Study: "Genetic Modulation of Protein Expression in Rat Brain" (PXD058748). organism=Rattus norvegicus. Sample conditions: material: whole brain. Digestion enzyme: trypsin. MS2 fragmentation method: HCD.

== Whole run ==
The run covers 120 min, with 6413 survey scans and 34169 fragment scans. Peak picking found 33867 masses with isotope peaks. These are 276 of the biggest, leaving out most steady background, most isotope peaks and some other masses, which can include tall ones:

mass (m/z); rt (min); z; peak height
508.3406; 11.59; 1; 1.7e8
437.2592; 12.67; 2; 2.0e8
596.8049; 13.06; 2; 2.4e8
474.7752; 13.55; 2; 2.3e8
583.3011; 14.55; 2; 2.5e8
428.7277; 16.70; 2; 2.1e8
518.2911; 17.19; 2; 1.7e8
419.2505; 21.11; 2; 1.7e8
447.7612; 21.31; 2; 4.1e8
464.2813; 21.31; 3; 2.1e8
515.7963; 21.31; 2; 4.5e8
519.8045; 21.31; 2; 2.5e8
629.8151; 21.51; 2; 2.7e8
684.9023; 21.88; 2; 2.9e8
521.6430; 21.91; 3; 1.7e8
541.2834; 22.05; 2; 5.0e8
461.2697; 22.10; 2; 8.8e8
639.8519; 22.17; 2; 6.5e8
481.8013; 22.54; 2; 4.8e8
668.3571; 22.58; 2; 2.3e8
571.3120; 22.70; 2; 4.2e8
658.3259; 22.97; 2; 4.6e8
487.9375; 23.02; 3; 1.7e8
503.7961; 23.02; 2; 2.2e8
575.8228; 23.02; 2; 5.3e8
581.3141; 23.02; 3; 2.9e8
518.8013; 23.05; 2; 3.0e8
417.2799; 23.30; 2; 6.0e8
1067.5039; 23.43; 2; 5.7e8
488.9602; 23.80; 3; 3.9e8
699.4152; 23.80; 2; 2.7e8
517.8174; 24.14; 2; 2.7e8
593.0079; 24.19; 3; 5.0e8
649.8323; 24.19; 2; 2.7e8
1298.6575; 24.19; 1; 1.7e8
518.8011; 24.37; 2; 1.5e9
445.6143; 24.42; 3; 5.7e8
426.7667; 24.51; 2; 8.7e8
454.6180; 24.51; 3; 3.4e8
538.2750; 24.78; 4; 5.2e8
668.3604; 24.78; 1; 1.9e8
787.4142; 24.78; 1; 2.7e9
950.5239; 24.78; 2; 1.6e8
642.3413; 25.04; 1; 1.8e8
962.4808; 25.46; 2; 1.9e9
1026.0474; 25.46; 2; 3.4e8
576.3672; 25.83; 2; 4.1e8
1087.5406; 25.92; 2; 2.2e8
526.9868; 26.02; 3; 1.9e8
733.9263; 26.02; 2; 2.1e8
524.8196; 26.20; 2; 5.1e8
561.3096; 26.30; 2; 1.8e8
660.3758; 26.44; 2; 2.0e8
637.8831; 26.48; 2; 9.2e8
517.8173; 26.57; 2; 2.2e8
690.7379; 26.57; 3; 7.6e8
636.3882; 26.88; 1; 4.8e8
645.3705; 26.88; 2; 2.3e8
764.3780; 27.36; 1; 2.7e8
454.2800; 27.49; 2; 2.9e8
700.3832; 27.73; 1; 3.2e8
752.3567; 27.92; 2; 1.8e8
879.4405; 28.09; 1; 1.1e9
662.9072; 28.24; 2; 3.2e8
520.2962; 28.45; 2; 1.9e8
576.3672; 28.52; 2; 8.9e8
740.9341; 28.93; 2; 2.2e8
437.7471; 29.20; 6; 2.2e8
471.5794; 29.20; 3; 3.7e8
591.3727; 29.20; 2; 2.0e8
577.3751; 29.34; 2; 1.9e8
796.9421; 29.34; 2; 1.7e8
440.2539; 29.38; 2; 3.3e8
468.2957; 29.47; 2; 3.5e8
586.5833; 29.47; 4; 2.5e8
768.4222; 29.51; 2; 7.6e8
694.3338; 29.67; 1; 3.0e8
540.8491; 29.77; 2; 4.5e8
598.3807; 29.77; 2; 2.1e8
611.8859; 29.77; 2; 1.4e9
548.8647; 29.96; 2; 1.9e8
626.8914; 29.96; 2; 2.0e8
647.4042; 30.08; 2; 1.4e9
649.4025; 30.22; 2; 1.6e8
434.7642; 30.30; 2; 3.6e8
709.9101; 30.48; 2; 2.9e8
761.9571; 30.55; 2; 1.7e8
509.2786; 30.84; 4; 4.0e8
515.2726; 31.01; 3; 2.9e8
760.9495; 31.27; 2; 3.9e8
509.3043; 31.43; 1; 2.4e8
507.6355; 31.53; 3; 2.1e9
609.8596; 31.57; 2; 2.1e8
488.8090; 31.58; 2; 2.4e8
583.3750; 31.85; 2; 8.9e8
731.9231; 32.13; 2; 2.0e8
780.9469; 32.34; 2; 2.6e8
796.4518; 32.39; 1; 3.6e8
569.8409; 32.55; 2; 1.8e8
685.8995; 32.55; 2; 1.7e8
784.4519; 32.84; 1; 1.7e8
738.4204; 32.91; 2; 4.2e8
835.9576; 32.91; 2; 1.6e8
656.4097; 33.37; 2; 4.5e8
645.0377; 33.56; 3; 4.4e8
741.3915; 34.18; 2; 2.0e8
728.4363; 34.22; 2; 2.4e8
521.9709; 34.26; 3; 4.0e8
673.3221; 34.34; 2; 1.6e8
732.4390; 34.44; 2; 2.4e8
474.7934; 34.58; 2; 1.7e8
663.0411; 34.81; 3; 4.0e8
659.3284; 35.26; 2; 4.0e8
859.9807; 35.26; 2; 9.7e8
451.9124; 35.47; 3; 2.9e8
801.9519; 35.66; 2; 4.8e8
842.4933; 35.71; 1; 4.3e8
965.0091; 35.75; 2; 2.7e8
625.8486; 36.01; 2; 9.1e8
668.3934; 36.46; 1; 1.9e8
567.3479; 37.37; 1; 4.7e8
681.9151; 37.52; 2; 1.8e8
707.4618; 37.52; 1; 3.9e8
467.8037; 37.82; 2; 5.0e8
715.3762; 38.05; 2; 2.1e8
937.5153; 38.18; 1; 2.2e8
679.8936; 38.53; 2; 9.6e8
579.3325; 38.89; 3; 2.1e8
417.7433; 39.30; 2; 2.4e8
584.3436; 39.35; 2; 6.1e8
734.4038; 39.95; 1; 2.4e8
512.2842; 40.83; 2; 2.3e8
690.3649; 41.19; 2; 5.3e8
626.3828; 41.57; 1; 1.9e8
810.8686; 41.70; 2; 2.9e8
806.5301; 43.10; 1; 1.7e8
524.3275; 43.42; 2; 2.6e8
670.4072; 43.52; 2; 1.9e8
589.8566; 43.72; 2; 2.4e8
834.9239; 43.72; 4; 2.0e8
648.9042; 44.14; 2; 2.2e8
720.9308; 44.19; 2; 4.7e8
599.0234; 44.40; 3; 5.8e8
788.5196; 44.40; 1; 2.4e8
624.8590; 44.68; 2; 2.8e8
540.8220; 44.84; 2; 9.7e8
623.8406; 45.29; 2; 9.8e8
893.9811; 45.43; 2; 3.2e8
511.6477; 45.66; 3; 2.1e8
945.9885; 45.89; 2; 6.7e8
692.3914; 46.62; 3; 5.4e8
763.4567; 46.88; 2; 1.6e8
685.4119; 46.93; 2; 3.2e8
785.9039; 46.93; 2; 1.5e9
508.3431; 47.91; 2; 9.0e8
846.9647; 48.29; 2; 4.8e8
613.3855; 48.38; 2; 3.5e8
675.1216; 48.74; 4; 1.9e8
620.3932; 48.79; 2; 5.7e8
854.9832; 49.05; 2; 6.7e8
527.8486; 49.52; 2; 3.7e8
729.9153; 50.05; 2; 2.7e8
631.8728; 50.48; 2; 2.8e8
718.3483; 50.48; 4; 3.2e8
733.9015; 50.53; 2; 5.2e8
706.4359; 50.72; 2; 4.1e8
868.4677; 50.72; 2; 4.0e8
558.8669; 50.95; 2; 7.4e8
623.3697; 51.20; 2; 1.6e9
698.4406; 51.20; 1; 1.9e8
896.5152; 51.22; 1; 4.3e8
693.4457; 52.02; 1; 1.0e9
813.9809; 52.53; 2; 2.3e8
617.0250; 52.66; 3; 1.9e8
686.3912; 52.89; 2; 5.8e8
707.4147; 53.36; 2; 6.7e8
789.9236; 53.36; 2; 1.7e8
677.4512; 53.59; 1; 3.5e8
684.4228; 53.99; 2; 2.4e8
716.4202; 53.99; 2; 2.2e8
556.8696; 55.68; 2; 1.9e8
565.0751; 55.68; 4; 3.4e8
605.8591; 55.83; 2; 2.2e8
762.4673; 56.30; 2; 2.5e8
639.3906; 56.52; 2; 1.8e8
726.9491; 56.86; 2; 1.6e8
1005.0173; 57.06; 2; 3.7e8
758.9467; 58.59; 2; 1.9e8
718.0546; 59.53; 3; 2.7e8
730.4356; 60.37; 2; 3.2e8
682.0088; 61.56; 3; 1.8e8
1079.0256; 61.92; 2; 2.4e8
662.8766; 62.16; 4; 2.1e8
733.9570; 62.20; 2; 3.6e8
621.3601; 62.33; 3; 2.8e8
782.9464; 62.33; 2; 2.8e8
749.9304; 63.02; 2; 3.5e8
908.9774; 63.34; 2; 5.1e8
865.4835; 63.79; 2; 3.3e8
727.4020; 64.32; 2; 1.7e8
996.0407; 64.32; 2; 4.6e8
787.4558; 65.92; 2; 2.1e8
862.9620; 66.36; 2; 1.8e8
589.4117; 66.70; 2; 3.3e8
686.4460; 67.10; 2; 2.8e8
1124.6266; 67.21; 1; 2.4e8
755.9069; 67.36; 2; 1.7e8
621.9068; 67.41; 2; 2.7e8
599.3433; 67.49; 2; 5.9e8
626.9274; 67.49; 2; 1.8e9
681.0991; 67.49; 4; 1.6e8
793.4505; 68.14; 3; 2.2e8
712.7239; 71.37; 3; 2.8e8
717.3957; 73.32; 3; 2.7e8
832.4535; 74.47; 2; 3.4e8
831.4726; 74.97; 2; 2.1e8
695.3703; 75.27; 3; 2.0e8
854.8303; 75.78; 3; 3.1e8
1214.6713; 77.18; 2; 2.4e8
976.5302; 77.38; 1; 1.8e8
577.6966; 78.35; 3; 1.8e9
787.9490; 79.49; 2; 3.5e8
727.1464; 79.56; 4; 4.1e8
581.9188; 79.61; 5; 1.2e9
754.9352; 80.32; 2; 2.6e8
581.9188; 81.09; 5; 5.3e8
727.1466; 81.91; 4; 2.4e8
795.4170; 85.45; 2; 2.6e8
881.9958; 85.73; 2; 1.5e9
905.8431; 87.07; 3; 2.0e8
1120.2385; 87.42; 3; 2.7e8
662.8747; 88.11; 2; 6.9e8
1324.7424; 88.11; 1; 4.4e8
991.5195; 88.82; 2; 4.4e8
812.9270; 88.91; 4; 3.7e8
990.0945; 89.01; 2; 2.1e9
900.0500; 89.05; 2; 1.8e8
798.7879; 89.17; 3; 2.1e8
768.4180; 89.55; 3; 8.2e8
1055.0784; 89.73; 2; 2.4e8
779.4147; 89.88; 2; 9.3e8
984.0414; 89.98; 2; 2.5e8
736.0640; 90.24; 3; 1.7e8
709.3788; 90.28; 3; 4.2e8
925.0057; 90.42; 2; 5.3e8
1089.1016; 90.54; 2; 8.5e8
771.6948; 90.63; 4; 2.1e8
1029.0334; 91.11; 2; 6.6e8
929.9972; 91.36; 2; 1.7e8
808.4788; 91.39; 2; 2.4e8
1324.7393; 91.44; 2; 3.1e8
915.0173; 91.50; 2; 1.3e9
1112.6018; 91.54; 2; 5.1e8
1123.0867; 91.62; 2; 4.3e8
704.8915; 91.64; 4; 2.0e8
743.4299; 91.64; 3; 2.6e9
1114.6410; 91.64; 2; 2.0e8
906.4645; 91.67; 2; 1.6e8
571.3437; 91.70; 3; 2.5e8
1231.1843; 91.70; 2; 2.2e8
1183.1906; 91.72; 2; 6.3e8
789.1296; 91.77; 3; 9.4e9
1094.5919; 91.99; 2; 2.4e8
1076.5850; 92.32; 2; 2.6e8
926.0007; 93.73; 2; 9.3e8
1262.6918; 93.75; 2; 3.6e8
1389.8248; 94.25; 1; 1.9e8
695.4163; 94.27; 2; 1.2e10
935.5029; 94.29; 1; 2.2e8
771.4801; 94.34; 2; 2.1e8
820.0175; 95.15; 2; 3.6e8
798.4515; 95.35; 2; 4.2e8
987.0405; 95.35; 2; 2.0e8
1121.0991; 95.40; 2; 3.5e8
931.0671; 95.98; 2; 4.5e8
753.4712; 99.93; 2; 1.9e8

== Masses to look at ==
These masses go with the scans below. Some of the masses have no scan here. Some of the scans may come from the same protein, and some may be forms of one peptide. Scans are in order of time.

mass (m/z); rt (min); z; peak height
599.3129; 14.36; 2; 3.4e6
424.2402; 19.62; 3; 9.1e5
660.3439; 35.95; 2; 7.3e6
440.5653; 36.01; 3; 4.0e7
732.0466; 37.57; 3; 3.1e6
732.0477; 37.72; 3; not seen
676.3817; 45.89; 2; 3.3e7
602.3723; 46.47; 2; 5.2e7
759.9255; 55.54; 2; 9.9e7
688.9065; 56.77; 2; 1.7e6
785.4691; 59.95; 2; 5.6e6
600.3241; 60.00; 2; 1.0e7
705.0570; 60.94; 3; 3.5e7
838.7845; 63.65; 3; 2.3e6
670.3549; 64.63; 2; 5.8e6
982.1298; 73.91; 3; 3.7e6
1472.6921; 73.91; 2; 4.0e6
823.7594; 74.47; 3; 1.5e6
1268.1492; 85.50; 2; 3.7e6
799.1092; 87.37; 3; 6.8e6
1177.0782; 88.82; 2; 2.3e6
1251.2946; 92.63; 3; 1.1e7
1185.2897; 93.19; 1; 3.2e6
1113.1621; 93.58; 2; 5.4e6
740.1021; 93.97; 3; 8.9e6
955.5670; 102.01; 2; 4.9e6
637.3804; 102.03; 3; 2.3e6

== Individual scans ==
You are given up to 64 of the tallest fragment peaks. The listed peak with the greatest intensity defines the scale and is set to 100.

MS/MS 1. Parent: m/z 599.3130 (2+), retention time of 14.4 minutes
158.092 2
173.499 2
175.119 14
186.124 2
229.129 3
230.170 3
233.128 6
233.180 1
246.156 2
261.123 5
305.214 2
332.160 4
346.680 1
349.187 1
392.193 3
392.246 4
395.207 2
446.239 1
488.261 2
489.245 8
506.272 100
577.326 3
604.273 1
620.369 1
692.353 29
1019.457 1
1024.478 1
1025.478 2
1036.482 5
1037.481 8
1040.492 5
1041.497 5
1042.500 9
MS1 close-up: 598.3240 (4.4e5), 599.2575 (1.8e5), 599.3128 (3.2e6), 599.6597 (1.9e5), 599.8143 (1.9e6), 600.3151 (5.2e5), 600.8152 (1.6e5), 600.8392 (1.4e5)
Leading candidate: (tmtpro)-SGQDPYAR 99%
Source protein: Polypeptide N-acetylgalactosaminyltransferase (Galnt2, D3ZFD2)
Peak identities: 175.12: y1 | 246.16: y2 | 506.27: y4 | 392.25: b1 | 577.33: b3 | 692.35: b4 | 158.09: y1-NH3 | 229.13: y2-NH3 | 392.19: y3-NH3 | 488.26: y4-H2O | 489.25: y4-NH3 | 604.27: y5-NH3 | 233.13: internal PY-CO | 261.12: internal PY | 332.16: internal PYA | 305.21: whole tag

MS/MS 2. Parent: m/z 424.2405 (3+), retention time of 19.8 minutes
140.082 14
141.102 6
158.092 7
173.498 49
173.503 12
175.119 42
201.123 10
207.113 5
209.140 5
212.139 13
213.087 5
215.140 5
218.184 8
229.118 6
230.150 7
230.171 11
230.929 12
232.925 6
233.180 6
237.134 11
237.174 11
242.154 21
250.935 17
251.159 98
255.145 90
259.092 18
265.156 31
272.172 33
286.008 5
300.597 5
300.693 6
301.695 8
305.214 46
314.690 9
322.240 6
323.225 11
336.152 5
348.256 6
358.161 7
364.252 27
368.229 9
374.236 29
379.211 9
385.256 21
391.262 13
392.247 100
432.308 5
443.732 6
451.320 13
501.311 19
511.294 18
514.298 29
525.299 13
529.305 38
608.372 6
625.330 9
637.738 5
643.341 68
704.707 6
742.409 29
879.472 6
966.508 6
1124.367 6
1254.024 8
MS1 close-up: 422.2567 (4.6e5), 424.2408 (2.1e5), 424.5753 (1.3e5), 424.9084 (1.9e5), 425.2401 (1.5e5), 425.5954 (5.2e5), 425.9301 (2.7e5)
Leading candidate: (tmtpro)-SHVEELPR 99%
Source protein: Unconventional myosin-IXb (Myo9b, Q63358)
Peak identities: 175.12: y1 | 272.17: y2 | 385.26: y3 | 514.30: y4 | 643.34: y5 | 742.41: y6 | 879.47: y7 | 392.25: b1 | 529.31: b2 | 265.16: b2 2+ | 314.69: b3 2+ | 379.21: b4 2+ | 443.73: b5 2+ | 158.09: y1-NH3 | 255.15: y2-NH3 | 368.23: y3-NH3 | 625.33: y5-H2O | 511.29: b2-H2O | 364.25: a1 | 501.31: a2 | 201.12: internal VE-CO | 209.14: internal HV-CO | 229.12: internal VE | 237.13: internal HV | 259.09: internal EE | 358.16: internal VEE | 305.21: whole tag

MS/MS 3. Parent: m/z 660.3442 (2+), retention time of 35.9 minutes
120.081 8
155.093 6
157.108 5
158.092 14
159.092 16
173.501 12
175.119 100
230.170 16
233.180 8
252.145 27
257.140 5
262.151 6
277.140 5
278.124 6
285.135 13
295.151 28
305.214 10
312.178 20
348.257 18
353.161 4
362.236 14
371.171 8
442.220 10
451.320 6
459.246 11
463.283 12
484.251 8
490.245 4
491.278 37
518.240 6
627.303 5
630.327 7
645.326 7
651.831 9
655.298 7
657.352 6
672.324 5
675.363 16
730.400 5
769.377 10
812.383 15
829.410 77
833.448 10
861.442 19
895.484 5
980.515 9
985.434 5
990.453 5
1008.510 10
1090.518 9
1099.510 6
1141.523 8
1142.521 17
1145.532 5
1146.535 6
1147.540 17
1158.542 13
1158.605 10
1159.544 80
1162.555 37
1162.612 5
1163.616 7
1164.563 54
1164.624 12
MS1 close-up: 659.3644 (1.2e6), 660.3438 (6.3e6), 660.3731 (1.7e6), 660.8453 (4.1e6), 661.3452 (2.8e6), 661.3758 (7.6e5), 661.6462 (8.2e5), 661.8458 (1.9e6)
Leading candidate: (tmtpro)-GEPSWFHR 99%
Source protein: Transgelin-3 (Tagln3, P37805)
Peak identities: 175.12: y1 | 312.18: y2 | 459.25: y3 | 645.33: y4 | 829.41: y6 | 362.24: b1 | 491.28: b2 | 675.36: b4 | 861.44: b5 | 1008.51: b6 | 157.11: y1-H2O | 158.09: y1-NH3 | 295.15: y2-NH3 | 442.22: y3-NH3 | 812.38: y6-NH3 | 657.35: b4-H2O | 463.28: a2 | 833.45: a5 | 980.52: a6 | 651.83: precursor-NH3 2+ | 257.14: internal FH-CO | 285.14: internal FH | 353.16: internal PSW-H2O | 371.17: internal PSW | 518.24: internal PSWF | 655.30: internal PSWFH | 120.08: imm. F | 159.09: imm. W | 305.21: whole tag

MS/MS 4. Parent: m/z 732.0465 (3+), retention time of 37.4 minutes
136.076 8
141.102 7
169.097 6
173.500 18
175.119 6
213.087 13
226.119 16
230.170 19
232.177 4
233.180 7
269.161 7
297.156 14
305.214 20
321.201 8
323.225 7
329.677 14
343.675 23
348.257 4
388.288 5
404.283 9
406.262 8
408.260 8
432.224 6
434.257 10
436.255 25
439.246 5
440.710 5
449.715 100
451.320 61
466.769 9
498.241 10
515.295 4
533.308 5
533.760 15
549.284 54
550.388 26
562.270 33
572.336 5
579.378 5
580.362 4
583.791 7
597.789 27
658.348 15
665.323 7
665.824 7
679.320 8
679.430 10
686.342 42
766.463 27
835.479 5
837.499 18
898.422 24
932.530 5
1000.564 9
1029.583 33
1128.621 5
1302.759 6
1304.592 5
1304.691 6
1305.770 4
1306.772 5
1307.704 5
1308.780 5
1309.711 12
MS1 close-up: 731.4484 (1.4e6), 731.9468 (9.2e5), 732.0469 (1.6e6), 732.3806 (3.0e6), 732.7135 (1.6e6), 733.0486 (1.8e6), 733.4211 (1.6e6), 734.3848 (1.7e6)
Leading candidate: (tmtpro)-EDHPDPAGAYASEVK(tmtpro) 99%
Source protein: 5-phosphohydroxy-L-lysine phospho-lyase (Phykpl, A0A8J8XD81)
Peak identities: 451.32: y1 | 550.39: y2 | 679.43: y3 | 766.46: y4 | 837.50: y5 | 1000.56: y6 | 1128.62: y8 | 434.26: b1 | 549.28: b2 | 686.34: b3 | 343.68: b3 2+ | 898.42: b5 | 449.72: b5 2+ | 498.24: b6 2+ | 533.76: b7 2+ | 562.27: b8 2+ | 597.79: b9 2+ | 679.32: b10 2+ | 440.71: b5-H2O 2+ | 406.26: a1 | 658.35: a3 | 141.10: internal PA-CO | 169.10: internal PA | 213.09: internal PD | 226.12: internal PAG | 297.16: internal PAGA | 136.08: imm. Y | 305.21: whole tag

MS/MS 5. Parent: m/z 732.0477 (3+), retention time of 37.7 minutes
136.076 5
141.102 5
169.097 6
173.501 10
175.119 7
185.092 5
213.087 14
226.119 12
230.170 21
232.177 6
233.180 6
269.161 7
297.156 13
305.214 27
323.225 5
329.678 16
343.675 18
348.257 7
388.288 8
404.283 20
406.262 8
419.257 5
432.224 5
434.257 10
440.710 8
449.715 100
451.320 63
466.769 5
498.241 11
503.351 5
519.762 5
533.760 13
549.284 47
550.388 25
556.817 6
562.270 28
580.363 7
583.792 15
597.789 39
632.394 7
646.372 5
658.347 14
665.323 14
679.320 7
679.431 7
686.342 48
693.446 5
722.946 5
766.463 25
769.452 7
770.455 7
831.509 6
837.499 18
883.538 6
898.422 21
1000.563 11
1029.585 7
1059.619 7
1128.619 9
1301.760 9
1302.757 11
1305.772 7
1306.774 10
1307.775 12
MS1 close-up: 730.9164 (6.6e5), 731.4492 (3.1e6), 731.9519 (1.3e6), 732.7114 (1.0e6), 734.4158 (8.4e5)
The same precursor as scan 4 and at about the same time. The peaks in common include scan 4's b10 2+, y1, y2, y3, y4, y5, y6 and y8.
Leading candidate: (tmtpro)-EDHPDPAGAYASEVK(tmtpro) 99%
Source protein: 5-phosphohydroxy-L-lysine phospho-lyase (Phykpl, A0A8J8XD81)
Peak identities: 451.32: y1 | 550.39: y2 | 679.43: y3 | 766.46: y4 | 837.50: y5 | 419.26: y5 2+ | 1000.56: y6 | 1128.62: y8 | 434.26: b1 | 549.28: b2 | 686.34: b3 | 343.68: b3 2+ | 898.42: b5 | 449.72: b5 2+ | 498.24: b6 2+ | 533.76: b7 2+ | 562.27: b8 2+ | 597.79: b9 2+ | 679.32: b10 2+ | 440.71: b5-H2O 2+ | 406.26: a1 | 658.35: a3 | 141.10: internal PA-CO | 169.10: internal PA | 185.09: internal PD-CO | 213.09: internal PD | 226.12: internal PAG | 297.16: internal PAGA | 136.08: imm. Y | 305.21: whole tag

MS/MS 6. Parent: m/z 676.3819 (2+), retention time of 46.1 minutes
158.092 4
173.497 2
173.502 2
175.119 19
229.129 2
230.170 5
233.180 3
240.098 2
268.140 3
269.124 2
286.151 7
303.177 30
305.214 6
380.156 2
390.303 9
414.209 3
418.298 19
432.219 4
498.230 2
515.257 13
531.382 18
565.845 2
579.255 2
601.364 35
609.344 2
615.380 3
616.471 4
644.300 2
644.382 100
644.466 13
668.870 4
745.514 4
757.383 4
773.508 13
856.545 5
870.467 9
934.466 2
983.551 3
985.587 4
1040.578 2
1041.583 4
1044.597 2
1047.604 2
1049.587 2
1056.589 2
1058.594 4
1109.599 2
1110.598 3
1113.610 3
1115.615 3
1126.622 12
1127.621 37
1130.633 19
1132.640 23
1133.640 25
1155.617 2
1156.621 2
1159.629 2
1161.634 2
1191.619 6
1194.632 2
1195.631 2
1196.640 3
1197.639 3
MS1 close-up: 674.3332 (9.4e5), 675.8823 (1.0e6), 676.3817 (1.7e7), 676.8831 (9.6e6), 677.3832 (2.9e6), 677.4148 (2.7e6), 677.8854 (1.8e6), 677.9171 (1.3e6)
Leading candidate: (tmtpro)-LLIEM(ox)EQR 99%
Source protein: Creatine kinase B-type (Ckb, P07335)
Peak identities: 175.12: y1 | 303.18: y2 | 432.22: y3 | 579.26: y4 | 934.47: y7 | 418.30: b1 | 531.38: b2 | 644.47: b3 | 773.51: b4 | 1049.59: b6 | 158.09: y1-NH3 | 286.15: y2-NH3 | 414.21: y3-H2O | 515.26: y4-CH4SO | 644.30: y5-CH4SO | 757.38: y6-CH4SO | 870.47: y7-CH4SO | 856.55: b5-CH4SO | 985.59: b6-CH4SO | 1159.63: b7-H2O | 390.30: a1 | 616.47: a3 | 745.51: a4 | 644.38: precursor-CH4SO 2+ | 305.21: whole tag

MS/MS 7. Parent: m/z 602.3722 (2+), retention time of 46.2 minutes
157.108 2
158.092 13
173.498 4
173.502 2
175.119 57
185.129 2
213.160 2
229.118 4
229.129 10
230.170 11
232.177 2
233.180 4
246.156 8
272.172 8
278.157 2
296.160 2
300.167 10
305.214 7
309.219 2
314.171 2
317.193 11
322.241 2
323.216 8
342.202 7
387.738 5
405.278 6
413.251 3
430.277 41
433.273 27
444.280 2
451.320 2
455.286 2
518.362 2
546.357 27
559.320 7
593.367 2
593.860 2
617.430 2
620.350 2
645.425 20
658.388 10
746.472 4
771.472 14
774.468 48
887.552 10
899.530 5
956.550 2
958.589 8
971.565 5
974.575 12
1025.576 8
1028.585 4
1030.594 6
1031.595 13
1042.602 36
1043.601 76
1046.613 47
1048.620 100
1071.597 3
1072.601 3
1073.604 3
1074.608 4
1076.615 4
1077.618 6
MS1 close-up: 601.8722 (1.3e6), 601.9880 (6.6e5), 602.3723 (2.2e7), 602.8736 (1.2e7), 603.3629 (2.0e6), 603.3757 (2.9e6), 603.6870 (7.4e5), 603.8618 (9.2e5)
Leading candidate: (tmtpro)-QLVEIAAR 99%
Source protein: Voltage-dependent calcium channel subunit alpha-2/delta-1 (Cacna2d1, P54290)
Peak identities: 175.12: y1 | 246.16: y2 | 317.19: y3 | 430.28: y4 | 559.32: y5 | 658.39: y6 | 771.47: y7 | 433.27: b1 | 546.36: b2 | 645.43: b3 | 774.47: b4 | 887.55: b5 | 958.59: b6 | 157.11: y1-H2O | 158.09: y1-NH3 | 229.13: y2-NH3 | 300.17: y3-NH3 | 413.25: y4-NH3 | 405.28: a1 | 518.36: a2 | 617.43: a3 | 746.47: a4 | 593.37: precursor-H2O 2+ | 593.86: precursor-NH3 2+ | 185.13: internal IA | 213.16: internal LV | 229.12: internal VE | 296.16: internal EIA-H2O | 314.17: internal EIA | 342.20: internal LVE | 455.29: internal LVEI | 305.21: whole tag

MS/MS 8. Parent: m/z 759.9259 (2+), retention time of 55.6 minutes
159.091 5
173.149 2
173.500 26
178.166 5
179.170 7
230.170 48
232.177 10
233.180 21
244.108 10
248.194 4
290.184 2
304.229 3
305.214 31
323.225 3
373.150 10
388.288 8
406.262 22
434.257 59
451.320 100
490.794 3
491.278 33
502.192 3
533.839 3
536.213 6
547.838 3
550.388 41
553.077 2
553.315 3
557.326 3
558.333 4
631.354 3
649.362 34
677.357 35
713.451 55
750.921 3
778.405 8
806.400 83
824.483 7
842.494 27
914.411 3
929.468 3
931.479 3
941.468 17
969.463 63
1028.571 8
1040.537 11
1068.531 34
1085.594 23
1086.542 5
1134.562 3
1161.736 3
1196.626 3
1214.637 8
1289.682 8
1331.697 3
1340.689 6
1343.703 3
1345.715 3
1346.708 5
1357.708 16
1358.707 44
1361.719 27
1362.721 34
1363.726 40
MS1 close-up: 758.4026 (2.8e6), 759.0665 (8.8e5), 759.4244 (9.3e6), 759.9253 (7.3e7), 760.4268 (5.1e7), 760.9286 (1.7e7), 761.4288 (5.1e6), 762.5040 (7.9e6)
Leading candidate: (tmtpro)-EGWEYVK(tmtpro) 99%
Source protein: MICOS complex subunit MIC13 (Micos13, M0R719)
Peak identities: 451.32: y1 | 550.39: y2 | 713.45: y3 | 842.49: y4 | 1028.57: y5 | 1085.59: y6 | 434.26: b1 | 491.28: b2 | 677.36: b3 | 806.40: b4 | 969.46: b5 | 1068.53: b6 | 824.48: y4-H2O | 406.26: a1 | 649.36: a3 | 778.41: a4 | 941.47: a5 | 1040.54: a6 | 750.92: precursor-H2O 2+ | 244.11: internal GW | 373.15: internal GWE | 536.21: internal GWEY | 159.09: imm. W | 305.21: whole tag

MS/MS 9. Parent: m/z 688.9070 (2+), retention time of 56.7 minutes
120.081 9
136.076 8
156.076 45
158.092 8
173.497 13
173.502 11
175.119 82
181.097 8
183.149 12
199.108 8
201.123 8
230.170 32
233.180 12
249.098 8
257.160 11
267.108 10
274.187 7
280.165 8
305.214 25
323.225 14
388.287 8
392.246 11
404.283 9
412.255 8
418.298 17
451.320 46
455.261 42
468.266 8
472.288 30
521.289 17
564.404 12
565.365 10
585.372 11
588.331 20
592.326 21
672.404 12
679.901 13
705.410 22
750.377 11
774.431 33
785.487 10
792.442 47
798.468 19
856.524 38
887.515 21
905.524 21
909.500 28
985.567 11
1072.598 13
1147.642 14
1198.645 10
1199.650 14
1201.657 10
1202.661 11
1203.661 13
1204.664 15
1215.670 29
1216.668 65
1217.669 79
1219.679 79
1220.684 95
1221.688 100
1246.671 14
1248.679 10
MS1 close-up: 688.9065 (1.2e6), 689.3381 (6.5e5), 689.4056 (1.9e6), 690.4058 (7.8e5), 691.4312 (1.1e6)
Leading candidate: (tmtpro)-SEALSLPTVR 99%
Source protein: Zinc finger and BTB domain-containing protein 18 (Zbtb18, Q9JKY3)
Peak identities: 175.12: y1 | 274.19: y2 | 472.29: y4 | 585.37: y5 | 672.40: y6 | 785.49: y7 | 856.52: y8 | 985.57: y9 | 392.25: b1 | 521.29: b2 | 592.33: b3 | 705.41: b4 | 792.44: b5 | 905.52: b6 | 158.09: y1-NH3 | 257.16: y2-NH3 | 455.26: y4-NH3 | 774.43: b5-H2O | 887.52: b6-H2O | 679.90: precursor-H2O 2+ | 305.21: whole tag

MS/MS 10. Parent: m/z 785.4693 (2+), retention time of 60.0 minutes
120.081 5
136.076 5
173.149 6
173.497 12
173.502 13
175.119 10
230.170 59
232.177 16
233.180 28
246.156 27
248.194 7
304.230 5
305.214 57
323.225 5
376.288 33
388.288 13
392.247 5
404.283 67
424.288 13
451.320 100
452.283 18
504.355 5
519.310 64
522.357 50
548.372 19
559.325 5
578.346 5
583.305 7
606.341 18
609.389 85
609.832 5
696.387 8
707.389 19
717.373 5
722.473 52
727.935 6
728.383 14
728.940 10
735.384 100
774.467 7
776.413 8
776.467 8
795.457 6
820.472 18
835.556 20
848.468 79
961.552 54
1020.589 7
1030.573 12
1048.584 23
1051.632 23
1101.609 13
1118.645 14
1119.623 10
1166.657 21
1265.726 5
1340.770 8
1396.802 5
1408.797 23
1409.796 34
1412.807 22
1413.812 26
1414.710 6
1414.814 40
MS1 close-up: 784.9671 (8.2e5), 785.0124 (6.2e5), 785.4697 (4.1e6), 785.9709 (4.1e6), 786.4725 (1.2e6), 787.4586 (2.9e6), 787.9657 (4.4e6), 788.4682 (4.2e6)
Leading candidate: (tmtpro)-VDSEILSAK(tmtpro) 99%
Source protein: MMS19 nucleotide excision repair protein (Mms19, M0R6T4)
Peak identities: 451.32: y1 | 522.36: y2 | 609.39: y3 | 722.47: y4 | 835.56: y5 | 1051.63: y7 | 1166.66: y8 | 404.28: b1 | 519.31: b2 | 606.34: b3 | 735.38: b4 | 848.47: b5 | 961.55: b6 | 1048.58: b7 | 1119.62: b8 | 717.37: b4-H2O | 1030.57: b7-H2O | 1101.61: b8-H2O | 376.29: a1 | 578.35: a3 | 707.39: a4 | 820.47: a5 | 1020.59: a7 | 776.47: precursor-H2O 2+ | 305.21: whole tag

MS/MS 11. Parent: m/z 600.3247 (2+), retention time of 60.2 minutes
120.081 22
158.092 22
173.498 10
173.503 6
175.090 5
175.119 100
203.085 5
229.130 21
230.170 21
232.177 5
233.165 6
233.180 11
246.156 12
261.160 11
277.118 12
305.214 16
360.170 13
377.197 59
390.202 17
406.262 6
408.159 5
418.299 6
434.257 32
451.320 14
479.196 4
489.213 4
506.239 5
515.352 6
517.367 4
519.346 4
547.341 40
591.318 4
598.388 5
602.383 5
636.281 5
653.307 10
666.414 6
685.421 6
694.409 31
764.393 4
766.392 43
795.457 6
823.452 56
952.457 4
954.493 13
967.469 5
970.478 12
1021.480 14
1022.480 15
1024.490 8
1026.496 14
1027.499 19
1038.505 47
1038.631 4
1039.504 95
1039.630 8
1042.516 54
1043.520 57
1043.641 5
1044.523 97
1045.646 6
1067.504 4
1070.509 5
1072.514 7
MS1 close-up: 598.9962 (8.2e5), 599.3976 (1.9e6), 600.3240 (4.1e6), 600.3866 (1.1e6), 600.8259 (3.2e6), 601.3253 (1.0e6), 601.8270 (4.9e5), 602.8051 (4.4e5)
Leading candidate: (tmtpro)-ELFEMAR 99%
Source protein: 26S proteasome regulatory subunit 7 (Psmc2, Q63347)
Peak identities: 175.12: y1 | 246.16: y2 | 377.20: y3 | 506.24: y4 | 653.31: y5 | 766.39: y6 | 434.26: b1 | 547.34: b2 | 694.41: b3 | 823.45: b4 | 954.49: b5 | 158.09: y1-NH3 | 229.13: y2-NH3 | 360.17: y3-NH3 | 489.21: y4-NH3 | 636.28: y5-NH3 | 406.26: a1 | 519.35: a2 | 666.41: a3 | 795.46: a4 | 591.32: precursor-H2O 2+ | 175.09: internal MA-CO | 203.09: internal MA | 233.17: internal LF-CO | 261.16: internal LF | 277.12: internal FE | 390.20: internal LFE | 408.16: internal FEM | 479.20: internal FEMA | 120.08: imm. F | 305.21: whole tag

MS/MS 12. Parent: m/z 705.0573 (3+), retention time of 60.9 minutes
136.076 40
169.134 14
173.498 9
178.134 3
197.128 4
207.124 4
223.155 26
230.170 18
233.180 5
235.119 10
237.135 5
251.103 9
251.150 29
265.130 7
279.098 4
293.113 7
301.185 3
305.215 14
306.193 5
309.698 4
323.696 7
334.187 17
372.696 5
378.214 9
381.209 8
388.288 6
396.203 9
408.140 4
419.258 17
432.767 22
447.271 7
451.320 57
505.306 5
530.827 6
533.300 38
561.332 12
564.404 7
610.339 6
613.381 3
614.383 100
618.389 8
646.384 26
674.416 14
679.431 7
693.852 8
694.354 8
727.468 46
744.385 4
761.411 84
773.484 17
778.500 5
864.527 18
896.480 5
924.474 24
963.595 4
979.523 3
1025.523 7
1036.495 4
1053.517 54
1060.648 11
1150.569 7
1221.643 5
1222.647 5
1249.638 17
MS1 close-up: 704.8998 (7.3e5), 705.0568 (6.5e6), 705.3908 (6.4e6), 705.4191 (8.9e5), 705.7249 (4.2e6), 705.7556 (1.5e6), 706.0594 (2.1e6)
Leading candidate: (tmtpro)-NNIDYEPVHLYK(tmtpro) 99%
Source protein: 5'-nucleotidase domain containing 3 (Nt5dc3, D3ZAI6)
Peak identities: 451.32: y1 | 614.38: y2 | 727.47: y3 | 864.53: y4 | 432.77: y4 2+ | 963.60: y5 | 1060.65: y6 | 530.83: y6 2+ | 419.26: b1 | 533.30: b2 | 646.38: b3 | 761.41: b4 | 924.47: b5 | 1053.52: b6 | 1150.57: b7 | 1249.64: b8 | 693.85: b9 2+ | 744.39: b4-NH3 | 1036.50: b6-NH3 | 505.31: a2 | 618.39: a3 | 896.48: a5 | 1025.52: a6 | 1221.64: a8 | 169.13: internal PV-CO | 197.13: internal PV | 223.16: internal HL-CO | 237.14: internal VH | 251.10: internal DY-CO | 251.15: internal HL | 279.10: internal DY | 293.11: internal YE | 334.19: internal PVH | 408.14: internal DYE | 447.27: internal PVHL | 610.34: internal PVHLY | 136.08: imm. Y | 305.22: whole tag | 694.35: b9 2+ iso1 | 1222.65: a8 iso1

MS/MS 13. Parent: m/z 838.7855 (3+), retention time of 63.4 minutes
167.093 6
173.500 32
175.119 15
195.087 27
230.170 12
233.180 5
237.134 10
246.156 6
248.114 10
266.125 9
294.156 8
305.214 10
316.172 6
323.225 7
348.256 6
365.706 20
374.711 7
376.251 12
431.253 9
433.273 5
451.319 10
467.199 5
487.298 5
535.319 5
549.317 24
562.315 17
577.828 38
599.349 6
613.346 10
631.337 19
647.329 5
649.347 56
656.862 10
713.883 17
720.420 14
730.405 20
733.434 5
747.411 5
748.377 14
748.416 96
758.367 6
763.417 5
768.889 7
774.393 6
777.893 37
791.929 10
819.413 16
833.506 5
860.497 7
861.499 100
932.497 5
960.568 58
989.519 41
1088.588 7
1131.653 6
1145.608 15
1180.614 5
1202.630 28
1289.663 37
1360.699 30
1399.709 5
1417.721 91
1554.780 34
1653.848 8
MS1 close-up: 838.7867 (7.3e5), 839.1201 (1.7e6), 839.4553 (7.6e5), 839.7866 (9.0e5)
Leading candidate: (tmtpro)-AGESVLVHGASGGVGLATC(cam)QIAR 99%
Source protein: Quinone oxidoreductase (Cryz, Q6AYT0)
Peak identities: 175.12: y1 | 246.16: y2 | 487.30: y4 | 647.33: y5 | 748.38: y6 | 819.41: y7 | 932.50: y8 | 989.52: y9 | 1088.59: y10 | 1145.61: y11 | 1202.63: y12 | 1289.66: y13 | 1360.70: y14 | 1417.72: y15 | 1554.78: y16 | 777.89: y16 2+ | 1653.85: y17 | 376.25: b1 | 433.27: b2 | 562.32: b3 | 649.35: b4 | 748.42: b5 | 861.50: b6 | 960.57: b7 | 549.32: b8 2+ | 577.83: b9 2+ | 613.35: b10 2+ | 656.86: b11 2+ | 713.88: b13 2+ | 763.42: b14 2+ | 791.93: b15 2+ | 1399.71: y15-H2O | 768.89: y16-H2O 2+ | 631.34: b4-H2O | 730.41: b5-H2O | 348.26: a1 | 720.42: a5 | 833.51: a6 | 167.09: internal HG-CO | 195.09: internal HG | 237.13: internal VH | 266.13: internal HGA | 294.16: internal VHG | 305.21: whole tag

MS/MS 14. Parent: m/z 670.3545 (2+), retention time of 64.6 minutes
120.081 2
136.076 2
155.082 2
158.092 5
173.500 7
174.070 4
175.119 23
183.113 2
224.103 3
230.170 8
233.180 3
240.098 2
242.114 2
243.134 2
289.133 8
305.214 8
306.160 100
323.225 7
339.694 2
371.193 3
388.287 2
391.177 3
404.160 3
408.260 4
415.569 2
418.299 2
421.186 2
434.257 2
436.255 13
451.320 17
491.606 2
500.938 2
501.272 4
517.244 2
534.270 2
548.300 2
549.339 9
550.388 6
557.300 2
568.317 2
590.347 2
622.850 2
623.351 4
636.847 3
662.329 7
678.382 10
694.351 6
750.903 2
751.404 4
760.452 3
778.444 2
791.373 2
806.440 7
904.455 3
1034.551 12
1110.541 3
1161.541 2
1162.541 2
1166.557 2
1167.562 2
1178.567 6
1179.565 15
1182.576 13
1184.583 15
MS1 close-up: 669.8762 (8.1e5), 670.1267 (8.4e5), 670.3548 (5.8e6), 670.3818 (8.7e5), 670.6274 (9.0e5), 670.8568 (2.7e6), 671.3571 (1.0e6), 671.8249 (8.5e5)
Leading candidate: (tmtpro)-MLEQLDMR 99%
Source protein: Spliceosome RNA helicase Ddx39b (Ddx39b, Q63413) (or a close relative)
Peak identities: 175.12: y1 | 306.16: y2 | 421.19: y3 | 534.27: y4 | 662.33: y5 | 791.37: y6 | 904.46: y7 | 436.26: b1 | 549.34: b2 | 678.38: b3 | 806.44: b4 | 1034.55: b6 | 158.09: y1-NH3 | 289.13: y2-NH3 | 404.16: y3-NH3 | 517.24: y4-NH3 | 408.26: a1 | 778.44: a4 | 243.13: internal LE | 371.19: internal LEQ | 305.21: whole tag

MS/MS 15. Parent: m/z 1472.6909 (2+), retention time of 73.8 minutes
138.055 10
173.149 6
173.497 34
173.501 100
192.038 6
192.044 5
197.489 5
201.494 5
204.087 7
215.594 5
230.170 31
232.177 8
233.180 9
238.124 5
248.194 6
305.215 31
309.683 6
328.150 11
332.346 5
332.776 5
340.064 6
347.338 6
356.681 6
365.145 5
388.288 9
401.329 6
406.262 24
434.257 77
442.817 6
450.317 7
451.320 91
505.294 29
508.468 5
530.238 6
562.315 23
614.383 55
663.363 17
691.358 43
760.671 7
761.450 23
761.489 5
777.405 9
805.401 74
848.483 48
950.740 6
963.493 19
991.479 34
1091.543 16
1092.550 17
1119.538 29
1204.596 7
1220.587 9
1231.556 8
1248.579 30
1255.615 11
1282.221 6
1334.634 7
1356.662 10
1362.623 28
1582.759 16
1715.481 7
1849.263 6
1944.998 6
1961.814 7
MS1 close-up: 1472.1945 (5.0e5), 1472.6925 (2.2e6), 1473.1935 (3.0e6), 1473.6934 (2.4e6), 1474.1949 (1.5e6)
Leading candidate: (tmtpro)-EAGENWQENPETYEDSFYK(tmtpro) 99%
Source protein: Voltage-dependent calcium channel subunit alpha-2/delta-1 (Cacna2d1, P54290)
Peak identities: 451.32: y1 | 614.38: y2 | 761.45: y3 | 848.48: y4 | 1092.55: y6 | 1255.62: y7 | 1356.66: y8 | 1582.76: y10 | 434.26: b1 | 505.29: b2 | 562.32: b3 | 691.36: b4 | 805.40: b5 | 991.48: b6 | 1119.54: b7 | 1248.58: b8 | 1362.62: b9 | 1231.56: b8-NH3 | 406.26: a1 | 663.36: a4 | 777.41: a5 | 1091.54: a7 | 1220.59: a8 | 1334.63: a9 | 328.15: internal PET | 305.22: whole tag

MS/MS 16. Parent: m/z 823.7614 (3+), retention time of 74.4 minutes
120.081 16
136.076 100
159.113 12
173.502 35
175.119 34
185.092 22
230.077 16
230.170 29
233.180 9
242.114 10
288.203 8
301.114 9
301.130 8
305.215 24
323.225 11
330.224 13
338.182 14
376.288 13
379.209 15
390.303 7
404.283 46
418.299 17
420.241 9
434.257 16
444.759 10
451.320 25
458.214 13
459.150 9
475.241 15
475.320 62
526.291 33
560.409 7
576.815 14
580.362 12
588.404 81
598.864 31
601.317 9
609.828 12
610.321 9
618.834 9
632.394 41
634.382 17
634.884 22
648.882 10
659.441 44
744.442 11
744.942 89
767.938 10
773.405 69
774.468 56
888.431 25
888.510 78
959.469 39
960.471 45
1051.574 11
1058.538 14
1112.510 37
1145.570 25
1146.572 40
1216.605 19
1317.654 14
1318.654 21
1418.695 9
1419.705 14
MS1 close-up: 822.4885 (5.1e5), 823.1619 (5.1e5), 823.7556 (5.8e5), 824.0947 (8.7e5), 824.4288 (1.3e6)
Leading candidate: (tmtpro)-VALADNYTTASVADGLQHYR 99%
Source protein: E3 ubiquitin/ISG15 ligase TRIM25 (Trim25, Q6P7B3)
Peak identities: 175.12: y1 | 338.18: y2 | 475.24: y3 | 773.41: y6 | 888.43: y7 | 959.47: y8 | 1058.54: y9 | 1145.57: y10 | 1216.61: y11 | 1317.65: y12 | 1418.70: y13 | 404.28: b1 | 475.32: b2 | 588.40: b3 | 659.44: b4 | 774.47: b5 | 888.51: b6 | 1051.57: b7 | 458.21: y3-NH3 | 376.29: a1 | 560.41: a3 | 230.08: internal DN | 301.11: internal ADN | 301.13: internal HY | 379.21: internal LQH | 136.08: imm. Y | 305.22: whole tag | 960.47: y8 iso1 | 1318.65: y12 iso1 | 1419.71: y13 iso1

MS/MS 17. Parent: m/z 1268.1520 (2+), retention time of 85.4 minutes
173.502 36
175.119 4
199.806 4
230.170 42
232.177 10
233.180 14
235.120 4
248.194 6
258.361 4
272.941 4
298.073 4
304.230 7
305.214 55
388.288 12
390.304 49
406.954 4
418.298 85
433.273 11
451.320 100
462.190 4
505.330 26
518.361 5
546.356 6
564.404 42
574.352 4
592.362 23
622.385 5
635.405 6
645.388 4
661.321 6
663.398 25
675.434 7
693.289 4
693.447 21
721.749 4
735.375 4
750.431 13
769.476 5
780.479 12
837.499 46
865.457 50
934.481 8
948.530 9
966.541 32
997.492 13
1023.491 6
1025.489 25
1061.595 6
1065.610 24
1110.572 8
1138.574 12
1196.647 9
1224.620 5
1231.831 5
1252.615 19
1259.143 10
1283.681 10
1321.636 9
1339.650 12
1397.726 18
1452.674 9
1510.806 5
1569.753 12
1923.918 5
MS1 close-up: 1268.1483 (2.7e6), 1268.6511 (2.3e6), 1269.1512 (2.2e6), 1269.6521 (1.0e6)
Leading candidate: (tmtpro)-ISSASDC(cam)INSMVEGSELK(tmtpro) 99%
Source protein: Phosphoinositide phospholipase C (Plcl2, F1M324)
Peak identities: 451.32: y1 | 564.40: y2 | 693.45: y3 | 780.48: y4 | 837.50: y5 | 966.54: y6 | 1065.61: y7 | 1196.65: y8 | 1283.68: y9 | 1397.73: y10 | 1510.81: y11 | 418.30: b1 | 505.33: b2 | 592.36: b3 | 663.40: b4 | 750.43: b5 | 865.46: b6 | 1025.49: b7 | 1138.57: b8 | 1252.62: b9 | 1339.65: b10 | 1569.75: b12 | 675.43: y3-H2O | 948.53: y6-H2O | 574.35: b3-H2O | 645.39: b4-H2O | 1321.64: b10-H2O | 1452.67: b11-H2O | 390.30: a1 | 635.41: a4 | 997.49: a7 | 1110.57: a8 | 1224.62: a9 | 1259.14: precursor-H2O 2+ | 305.21: whole tag

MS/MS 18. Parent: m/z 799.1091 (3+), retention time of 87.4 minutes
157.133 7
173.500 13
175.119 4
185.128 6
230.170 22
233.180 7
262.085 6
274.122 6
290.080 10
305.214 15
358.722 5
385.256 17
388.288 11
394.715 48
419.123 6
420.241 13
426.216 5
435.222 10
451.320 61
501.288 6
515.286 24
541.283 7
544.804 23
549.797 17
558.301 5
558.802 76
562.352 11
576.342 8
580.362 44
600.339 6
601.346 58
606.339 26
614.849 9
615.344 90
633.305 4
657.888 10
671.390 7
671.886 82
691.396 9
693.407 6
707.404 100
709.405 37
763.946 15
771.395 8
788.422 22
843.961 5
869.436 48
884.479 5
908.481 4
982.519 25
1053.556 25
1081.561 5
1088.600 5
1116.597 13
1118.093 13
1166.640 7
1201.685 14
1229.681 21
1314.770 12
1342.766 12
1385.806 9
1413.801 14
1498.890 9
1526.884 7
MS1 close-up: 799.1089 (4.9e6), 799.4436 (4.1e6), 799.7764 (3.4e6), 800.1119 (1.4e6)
Leading candidate: (tmtpro)-DRPDLQSIIALC(cam)EEK(tmtpro) 99%
Source protein: Kinase non-catalytic C-lobe domain-containing protein 1 (Kndc1, D4A8Q2)
Peak identities: 451.32: y1 | 580.36: y2 | 709.41: y3 | 869.44: y4 | 435.22: y4 2+ | 982.52: y5 | 1053.56: y6 | 1166.64: y7 | 420.24: b1 | 576.34: b2 | 788.42: b4 | 394.72: b4 2+ | 515.29: b6 2+ | 1116.60: b7 | 558.80: b7 2+ | 1229.68: b8 | 615.34: b8 2+ | 1342.77: b9 | 671.89: b9 2+ | 1413.80: b10 | 707.40: b10 2+ | 1526.88: b11 | 763.95: b11 2+ | 843.96: b12 2+ | 908.48: b13 2+ | 562.35: y2-H2O | 691.40: y3-H2O | 426.22: y4-H2O 2+ | 771.40: b4-NH3 | 884.48: b5-NH3 | 549.80: b7-H2O 2+ | 606.34: b8-H2O 2+ | 1088.60: a7 | 1201.69: a8 | 1314.77: a9 | 1385.81: a10 | 1498.89: a11 | 157.13: internal IA-CO | 185.13: internal IA | 262.09: internal C(cam)E-CO | 274.12: internal LC(cam) | 290.08: internal C(cam)E | 419.12: internal C(cam)EE | 305.21: whole tag

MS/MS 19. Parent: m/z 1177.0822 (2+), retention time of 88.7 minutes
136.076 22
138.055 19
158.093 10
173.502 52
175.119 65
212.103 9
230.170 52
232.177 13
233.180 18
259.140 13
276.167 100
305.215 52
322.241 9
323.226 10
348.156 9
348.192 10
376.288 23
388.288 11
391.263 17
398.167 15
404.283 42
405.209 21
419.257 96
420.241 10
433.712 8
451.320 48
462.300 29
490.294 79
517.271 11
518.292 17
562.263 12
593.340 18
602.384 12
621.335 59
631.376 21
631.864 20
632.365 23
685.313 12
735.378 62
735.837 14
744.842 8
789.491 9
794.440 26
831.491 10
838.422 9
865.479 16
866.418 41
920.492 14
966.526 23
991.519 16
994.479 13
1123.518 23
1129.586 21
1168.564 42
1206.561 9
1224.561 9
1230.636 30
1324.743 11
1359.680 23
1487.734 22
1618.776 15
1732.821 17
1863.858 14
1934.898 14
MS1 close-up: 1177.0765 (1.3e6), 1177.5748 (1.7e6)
Leading candidate: (tmtpro)-NAMNMQETYTAYLIETR 99%
Source protein: Sorting nexin-4 (Snx4, A0A8I6AAD8)
Peak identities: 175.12: y1 | 276.17: y2 | 405.21: y3 | 518.29: y4 | 631.38: y5 | 794.44: y6 | 865.48: y7 | 966.53: y8 | 1129.59: y9 | 1230.64: y10 | 1359.68: y11 | 1487.73: y12 | 1618.78: y13 | 1732.82: y14 | 1863.86: y15 | 1934.90: y16 | 419.26: b1 | 490.29: b2 | 621.34: b3 | 735.38: b4 | 866.42: b5 | 994.48: b6 | 1123.52: b7 | 1224.56: b8 | 158.09: y1-NH3 | 259.14: y2-NH3 | 1206.56: b8-H2O | 391.26: a1 | 462.30: a2 | 593.34: a3 | 838.42: a5 | 1168.56: precursor-NH3 2+ | 348.19: internal AYL | 136.08: imm. Y | 305.22: whole tag

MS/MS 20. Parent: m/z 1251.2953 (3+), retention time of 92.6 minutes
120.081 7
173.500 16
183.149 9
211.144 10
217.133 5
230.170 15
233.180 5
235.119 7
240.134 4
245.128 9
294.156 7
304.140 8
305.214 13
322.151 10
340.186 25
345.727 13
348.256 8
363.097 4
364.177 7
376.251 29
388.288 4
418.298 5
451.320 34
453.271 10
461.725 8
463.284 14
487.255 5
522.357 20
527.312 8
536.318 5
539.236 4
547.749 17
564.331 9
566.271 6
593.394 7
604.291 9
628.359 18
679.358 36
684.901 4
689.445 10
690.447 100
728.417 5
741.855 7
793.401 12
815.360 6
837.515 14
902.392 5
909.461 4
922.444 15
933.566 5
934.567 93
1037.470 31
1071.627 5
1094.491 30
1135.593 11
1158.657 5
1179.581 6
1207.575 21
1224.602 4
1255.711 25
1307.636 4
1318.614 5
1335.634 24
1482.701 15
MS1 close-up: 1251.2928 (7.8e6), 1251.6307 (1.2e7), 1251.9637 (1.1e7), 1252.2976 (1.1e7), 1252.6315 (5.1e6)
Leading candidate: (tmtpro)-ASTDNEDGLQFPLELC(cam)SDSLPSHPFPAAK(tmtpro) 99%
Source protein: C2 calcium-dependent domain containing 5 (C2cd5, A0ABK0LND7)
Peak identities: 451.32: y1 | 522.36: y2 | 593.39: y3 | 690.45: y4 | 345.73: y4 2+ | 837.52: y5 | 934.57: y6 | 1071.63: y7 | 536.32: y7 2+ | 1158.66: y8 | 1255.71: y9 | 628.36: y9 2+ | 684.90: y10 2+ | 728.42: y11 2+ | 909.46: y14 2+ | 1135.59: y18 2+ | 376.25: b1 | 463.28: b2 | 564.33: b3 | 679.36: b4 | 793.40: b5 | 922.44: b6 | 1037.47: b7 | 1094.49: b8 | 1207.58: b9 | 1335.63: b10 | 1482.70: b11 | 1318.61: b10-NH3 | 348.26: a1 | 1179.58: a9 | 1307.64: a10 | 183.15: internal PL-CO | 211.14: internal PL | 217.13: internal FP-CO | 235.12: internal HP | 240.13: internal PAA | 245.13: internal FP | 304.14: internal PSH-H2O | 322.15: internal PSH | 340.19: internal PLE | 363.10: internal C(cam)SD | 453.27: internal PLEL | 487.26: internal FPLE | 566.27: internal PSHPF | 120.08: imm. F | 305.21: whole tag

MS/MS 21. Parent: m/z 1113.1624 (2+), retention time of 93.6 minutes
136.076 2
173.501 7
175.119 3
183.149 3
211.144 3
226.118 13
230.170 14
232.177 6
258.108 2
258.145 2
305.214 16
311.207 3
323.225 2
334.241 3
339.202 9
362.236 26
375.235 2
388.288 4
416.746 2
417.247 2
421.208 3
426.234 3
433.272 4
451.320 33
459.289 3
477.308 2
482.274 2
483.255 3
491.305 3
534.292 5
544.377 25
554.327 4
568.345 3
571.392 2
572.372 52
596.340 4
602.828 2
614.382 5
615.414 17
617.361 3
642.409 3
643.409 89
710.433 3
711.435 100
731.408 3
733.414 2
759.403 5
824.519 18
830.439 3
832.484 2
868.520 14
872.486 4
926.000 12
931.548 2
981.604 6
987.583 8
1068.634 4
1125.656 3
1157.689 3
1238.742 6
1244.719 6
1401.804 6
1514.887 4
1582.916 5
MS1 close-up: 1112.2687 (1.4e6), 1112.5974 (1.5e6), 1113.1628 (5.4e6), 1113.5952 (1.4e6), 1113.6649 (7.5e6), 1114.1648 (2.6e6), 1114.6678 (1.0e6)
Leading candidate: (tmtpro)-GPLAPQISGLYLPYK(tmtpro) 99%
Source protein: 5'-nucleotidase (Nt5e, P21588)
Peak identities: 451.32: y1 | 614.38: y2 | 711.44: y3 | 824.52: y4 | 987.58: y5 | 1157.69: y7 | 1244.72: y8 | 1582.92: y11 | 362.24: b1 | 459.29: b2 | 572.37: b3 | 643.41: b4 | 868.52: b6 | 981.60: b7 | 1068.63: b8 | 1125.66: b9 | 1238.74: b10 | 1401.80: b11 | 1514.89: b12 | 334.24: a1 | 544.38: a3 | 615.41: a4 | 183.15: internal PL-CO | 211.14: internal PL | 226.12: internal PQ | 258.15: internal ISG | 339.20: internal PQI | 421.21: internal SGLY | 426.23: internal PQIS | 483.26: internal PQISG | 596.34: internal PQISGL | 136.08: imm. Y | 305.21: whole tag

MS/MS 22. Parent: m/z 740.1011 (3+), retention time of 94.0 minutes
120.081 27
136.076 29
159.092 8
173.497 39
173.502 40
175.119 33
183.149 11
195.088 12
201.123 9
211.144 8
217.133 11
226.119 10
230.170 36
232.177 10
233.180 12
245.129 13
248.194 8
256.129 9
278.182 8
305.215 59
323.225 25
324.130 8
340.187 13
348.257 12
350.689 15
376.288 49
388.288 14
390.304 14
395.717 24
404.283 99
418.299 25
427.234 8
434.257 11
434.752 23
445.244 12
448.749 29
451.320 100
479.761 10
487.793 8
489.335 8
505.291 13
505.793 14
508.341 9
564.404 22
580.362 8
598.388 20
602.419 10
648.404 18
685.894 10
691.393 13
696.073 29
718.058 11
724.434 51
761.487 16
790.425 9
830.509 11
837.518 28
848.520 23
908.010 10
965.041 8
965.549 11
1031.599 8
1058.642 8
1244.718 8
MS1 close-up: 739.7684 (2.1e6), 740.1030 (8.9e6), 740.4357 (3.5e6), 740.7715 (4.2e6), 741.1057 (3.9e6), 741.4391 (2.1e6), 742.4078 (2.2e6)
Leading candidate: (tmtpro)-VPFLSPLEGHIC(cam)LK(tmtpro) 99%
Source protein: Anillin, actin binding protein (Anln, A0A8I6AE50)
Peak identities: 451.32: y1 | 564.40: y2 | 724.43: y3 | 837.52: y4 | 487.79: y5 2+ | 1031.60: y6 | 685.89: y9 2+ | 908.01: y13 2+ | 404.28: b1 | 648.40: b3 | 761.49: b4 | 848.52: b5 | 1244.72: b9 | 691.39: b10 2+ | 830.51: b5-H2O | 376.29: a1 | 183.15: internal PL-CO | 195.09: internal GH | 201.12: internal LS | 211.14: internal PL | 217.13: internal PF-CO | 245.13: internal PF | 324.13: internal EGH | 340.19: internal PLE | 445.24: internal PFLS | 120.08: imm. F | 305.22: whole tag

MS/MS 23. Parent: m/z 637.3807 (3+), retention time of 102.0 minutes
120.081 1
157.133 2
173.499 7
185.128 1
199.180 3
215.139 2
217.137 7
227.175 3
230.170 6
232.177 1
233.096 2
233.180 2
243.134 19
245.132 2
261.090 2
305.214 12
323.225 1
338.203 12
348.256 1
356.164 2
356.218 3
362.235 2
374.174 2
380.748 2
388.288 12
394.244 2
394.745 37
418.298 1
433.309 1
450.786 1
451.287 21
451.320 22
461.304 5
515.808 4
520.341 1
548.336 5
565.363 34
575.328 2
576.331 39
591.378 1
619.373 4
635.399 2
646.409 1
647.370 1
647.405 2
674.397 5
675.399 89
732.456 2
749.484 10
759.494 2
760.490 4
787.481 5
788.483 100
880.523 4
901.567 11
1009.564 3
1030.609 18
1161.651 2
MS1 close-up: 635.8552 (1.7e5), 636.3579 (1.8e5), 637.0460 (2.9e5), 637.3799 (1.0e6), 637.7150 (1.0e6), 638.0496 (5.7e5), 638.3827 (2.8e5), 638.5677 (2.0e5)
Leading candidate: (tmtpro)-GVDVIIEMLANK(tmtpro) 99%
Source protein: Quinone oxidoreductase (Cryz, Q6AYT0)
Peak identities: 451.32: y1 | 565.36: y2 | 749.48: y4 | 880.52: y5 | 1009.56: y6 | 362.24: b1 | 461.30: b2 | 576.33: b3 | 675.40: b4 | 788.48: b5 | 901.57: b6 | 1030.61: b7 | 1161.65: b8 | 619.37: y3-NH3 | 732.46: y4-NH3 | 433.31: a2 | 548.34: a3 | 647.41: a4 | 760.49: a5 | 157.13: internal LA-CO | 185.13: internal LA | 199.18: internal II-CO | 215.14: internal IE-CO | 217.14: internal ML-CO | 227.18: internal II | 233.10: internal EM-CO | 243.13: internal IE | 245.13: internal ML | 261.09: internal EM | 356.16: internal IEM-H2O | 356.22: internal IIE | 374.17: internal IEM | 305.21: whole tag

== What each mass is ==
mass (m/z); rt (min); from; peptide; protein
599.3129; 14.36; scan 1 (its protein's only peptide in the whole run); (tmtpro)-SGQDPYAR; Galnt2 (rests on one peptide)
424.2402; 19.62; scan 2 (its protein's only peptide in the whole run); (tmtpro)-SHVEELPR; Myo9b (rests on one peptide)
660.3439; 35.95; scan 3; (tmtpro)-GEPSWFHR; Tagln3
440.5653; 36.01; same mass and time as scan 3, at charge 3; (tmtpro)-GEPSWFHR; Tagln3
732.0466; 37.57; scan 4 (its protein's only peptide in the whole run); (tmtpro)-EDHPDPAGAYASEVK(tmtpro); Phykpl (rests on one peptide)
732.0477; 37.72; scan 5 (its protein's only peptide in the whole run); (tmtpro)-EDHPDPAGAYASEVK(tmtpro); Phykpl (rests on one peptide)
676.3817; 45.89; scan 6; (tmtpro)-LLIEM(ox)EQR; Ckb
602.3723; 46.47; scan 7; (tmtpro)-QLVEIAAR; Cacna2d1
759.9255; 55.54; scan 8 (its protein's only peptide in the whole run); (tmtpro)-EGWEYVK(tmtpro); Micos13 (rests on one peptide)
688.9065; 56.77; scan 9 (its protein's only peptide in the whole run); (tmtpro)-SEALSLPTVR; Zbtb18 (rests on one peptide)
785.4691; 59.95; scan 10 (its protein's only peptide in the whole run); (tmtpro)-VDSEILSAK(tmtpro); Mms19 (rests on one peptide)
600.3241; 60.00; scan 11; (tmtpro)-ELFEMAR; Psmc2
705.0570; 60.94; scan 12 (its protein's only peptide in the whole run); (tmtpro)-NNIDYEPVHLYK(tmtpro); Nt5dc3 (rests on one peptide)
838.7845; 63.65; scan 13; (tmtpro)-AGESVLVHGASGGVGLATC(cam)QIAR; Cryz
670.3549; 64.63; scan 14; (tmtpro)-MLEQLDMR; Ddx39b (or a close relative)
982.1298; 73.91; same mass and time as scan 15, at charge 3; (tmtpro)-EAGENWQENPETYEDSFYK(tmtpro); Cacna2d1
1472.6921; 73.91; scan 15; (tmtpro)-EAGENWQENPETYEDSFYK(tmtpro); Cacna2d1
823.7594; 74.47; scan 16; (tmtpro)-VALADNYTTASVADGLQHYR; Trim25
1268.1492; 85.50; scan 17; (tmtpro)-ISSASDC(cam)INSMVEGSELK(tmtpro); Plcl2
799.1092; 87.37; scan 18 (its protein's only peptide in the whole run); (tmtpro)-DRPDLQSIIALC(cam)EEK(tmtpro); Kndc1 (rests on one peptide)
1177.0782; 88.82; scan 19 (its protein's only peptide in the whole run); (tmtpro)-NAMNMQETYTAYLIETR; Snx4 (rests on one peptide)
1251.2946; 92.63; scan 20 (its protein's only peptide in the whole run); (tmtpro)-ASTDNEDGLQFPLELC(cam)SDSLPSHPFPAAK(tmtpro); C2cd5 (rests on one peptide)
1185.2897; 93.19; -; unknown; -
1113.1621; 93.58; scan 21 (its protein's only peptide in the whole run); (tmtpro)-GPLAPQISGLYLPYK(tmtpro); Nt5e (rests on one peptide)
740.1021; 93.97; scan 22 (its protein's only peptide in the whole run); (tmtpro)-VPFLSPLEGHIC(cam)LK(tmtpro); Anln (rests on one peptide)
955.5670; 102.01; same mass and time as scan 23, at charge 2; (tmtpro)-GVDVIIEMLANK(tmtpro); Cryz
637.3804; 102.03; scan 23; (tmtpro)-GVDVIIEMLANK(tmtpro); Cryz

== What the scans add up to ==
- Scans 7 and 15: 2 peptides of Voltage-dependent calcium channel subunit alpha-2/delta-1 (Cacna2d1, P54290). These scans cover residues 77-84 and 735-753 of its 1091 residues.
- Scans 13 and 23: 2 peptides of Quinone oxidoreductase (Cryz, Q6AYT0). These scans cover residues 148-170 and 217-228 of its 329 residues.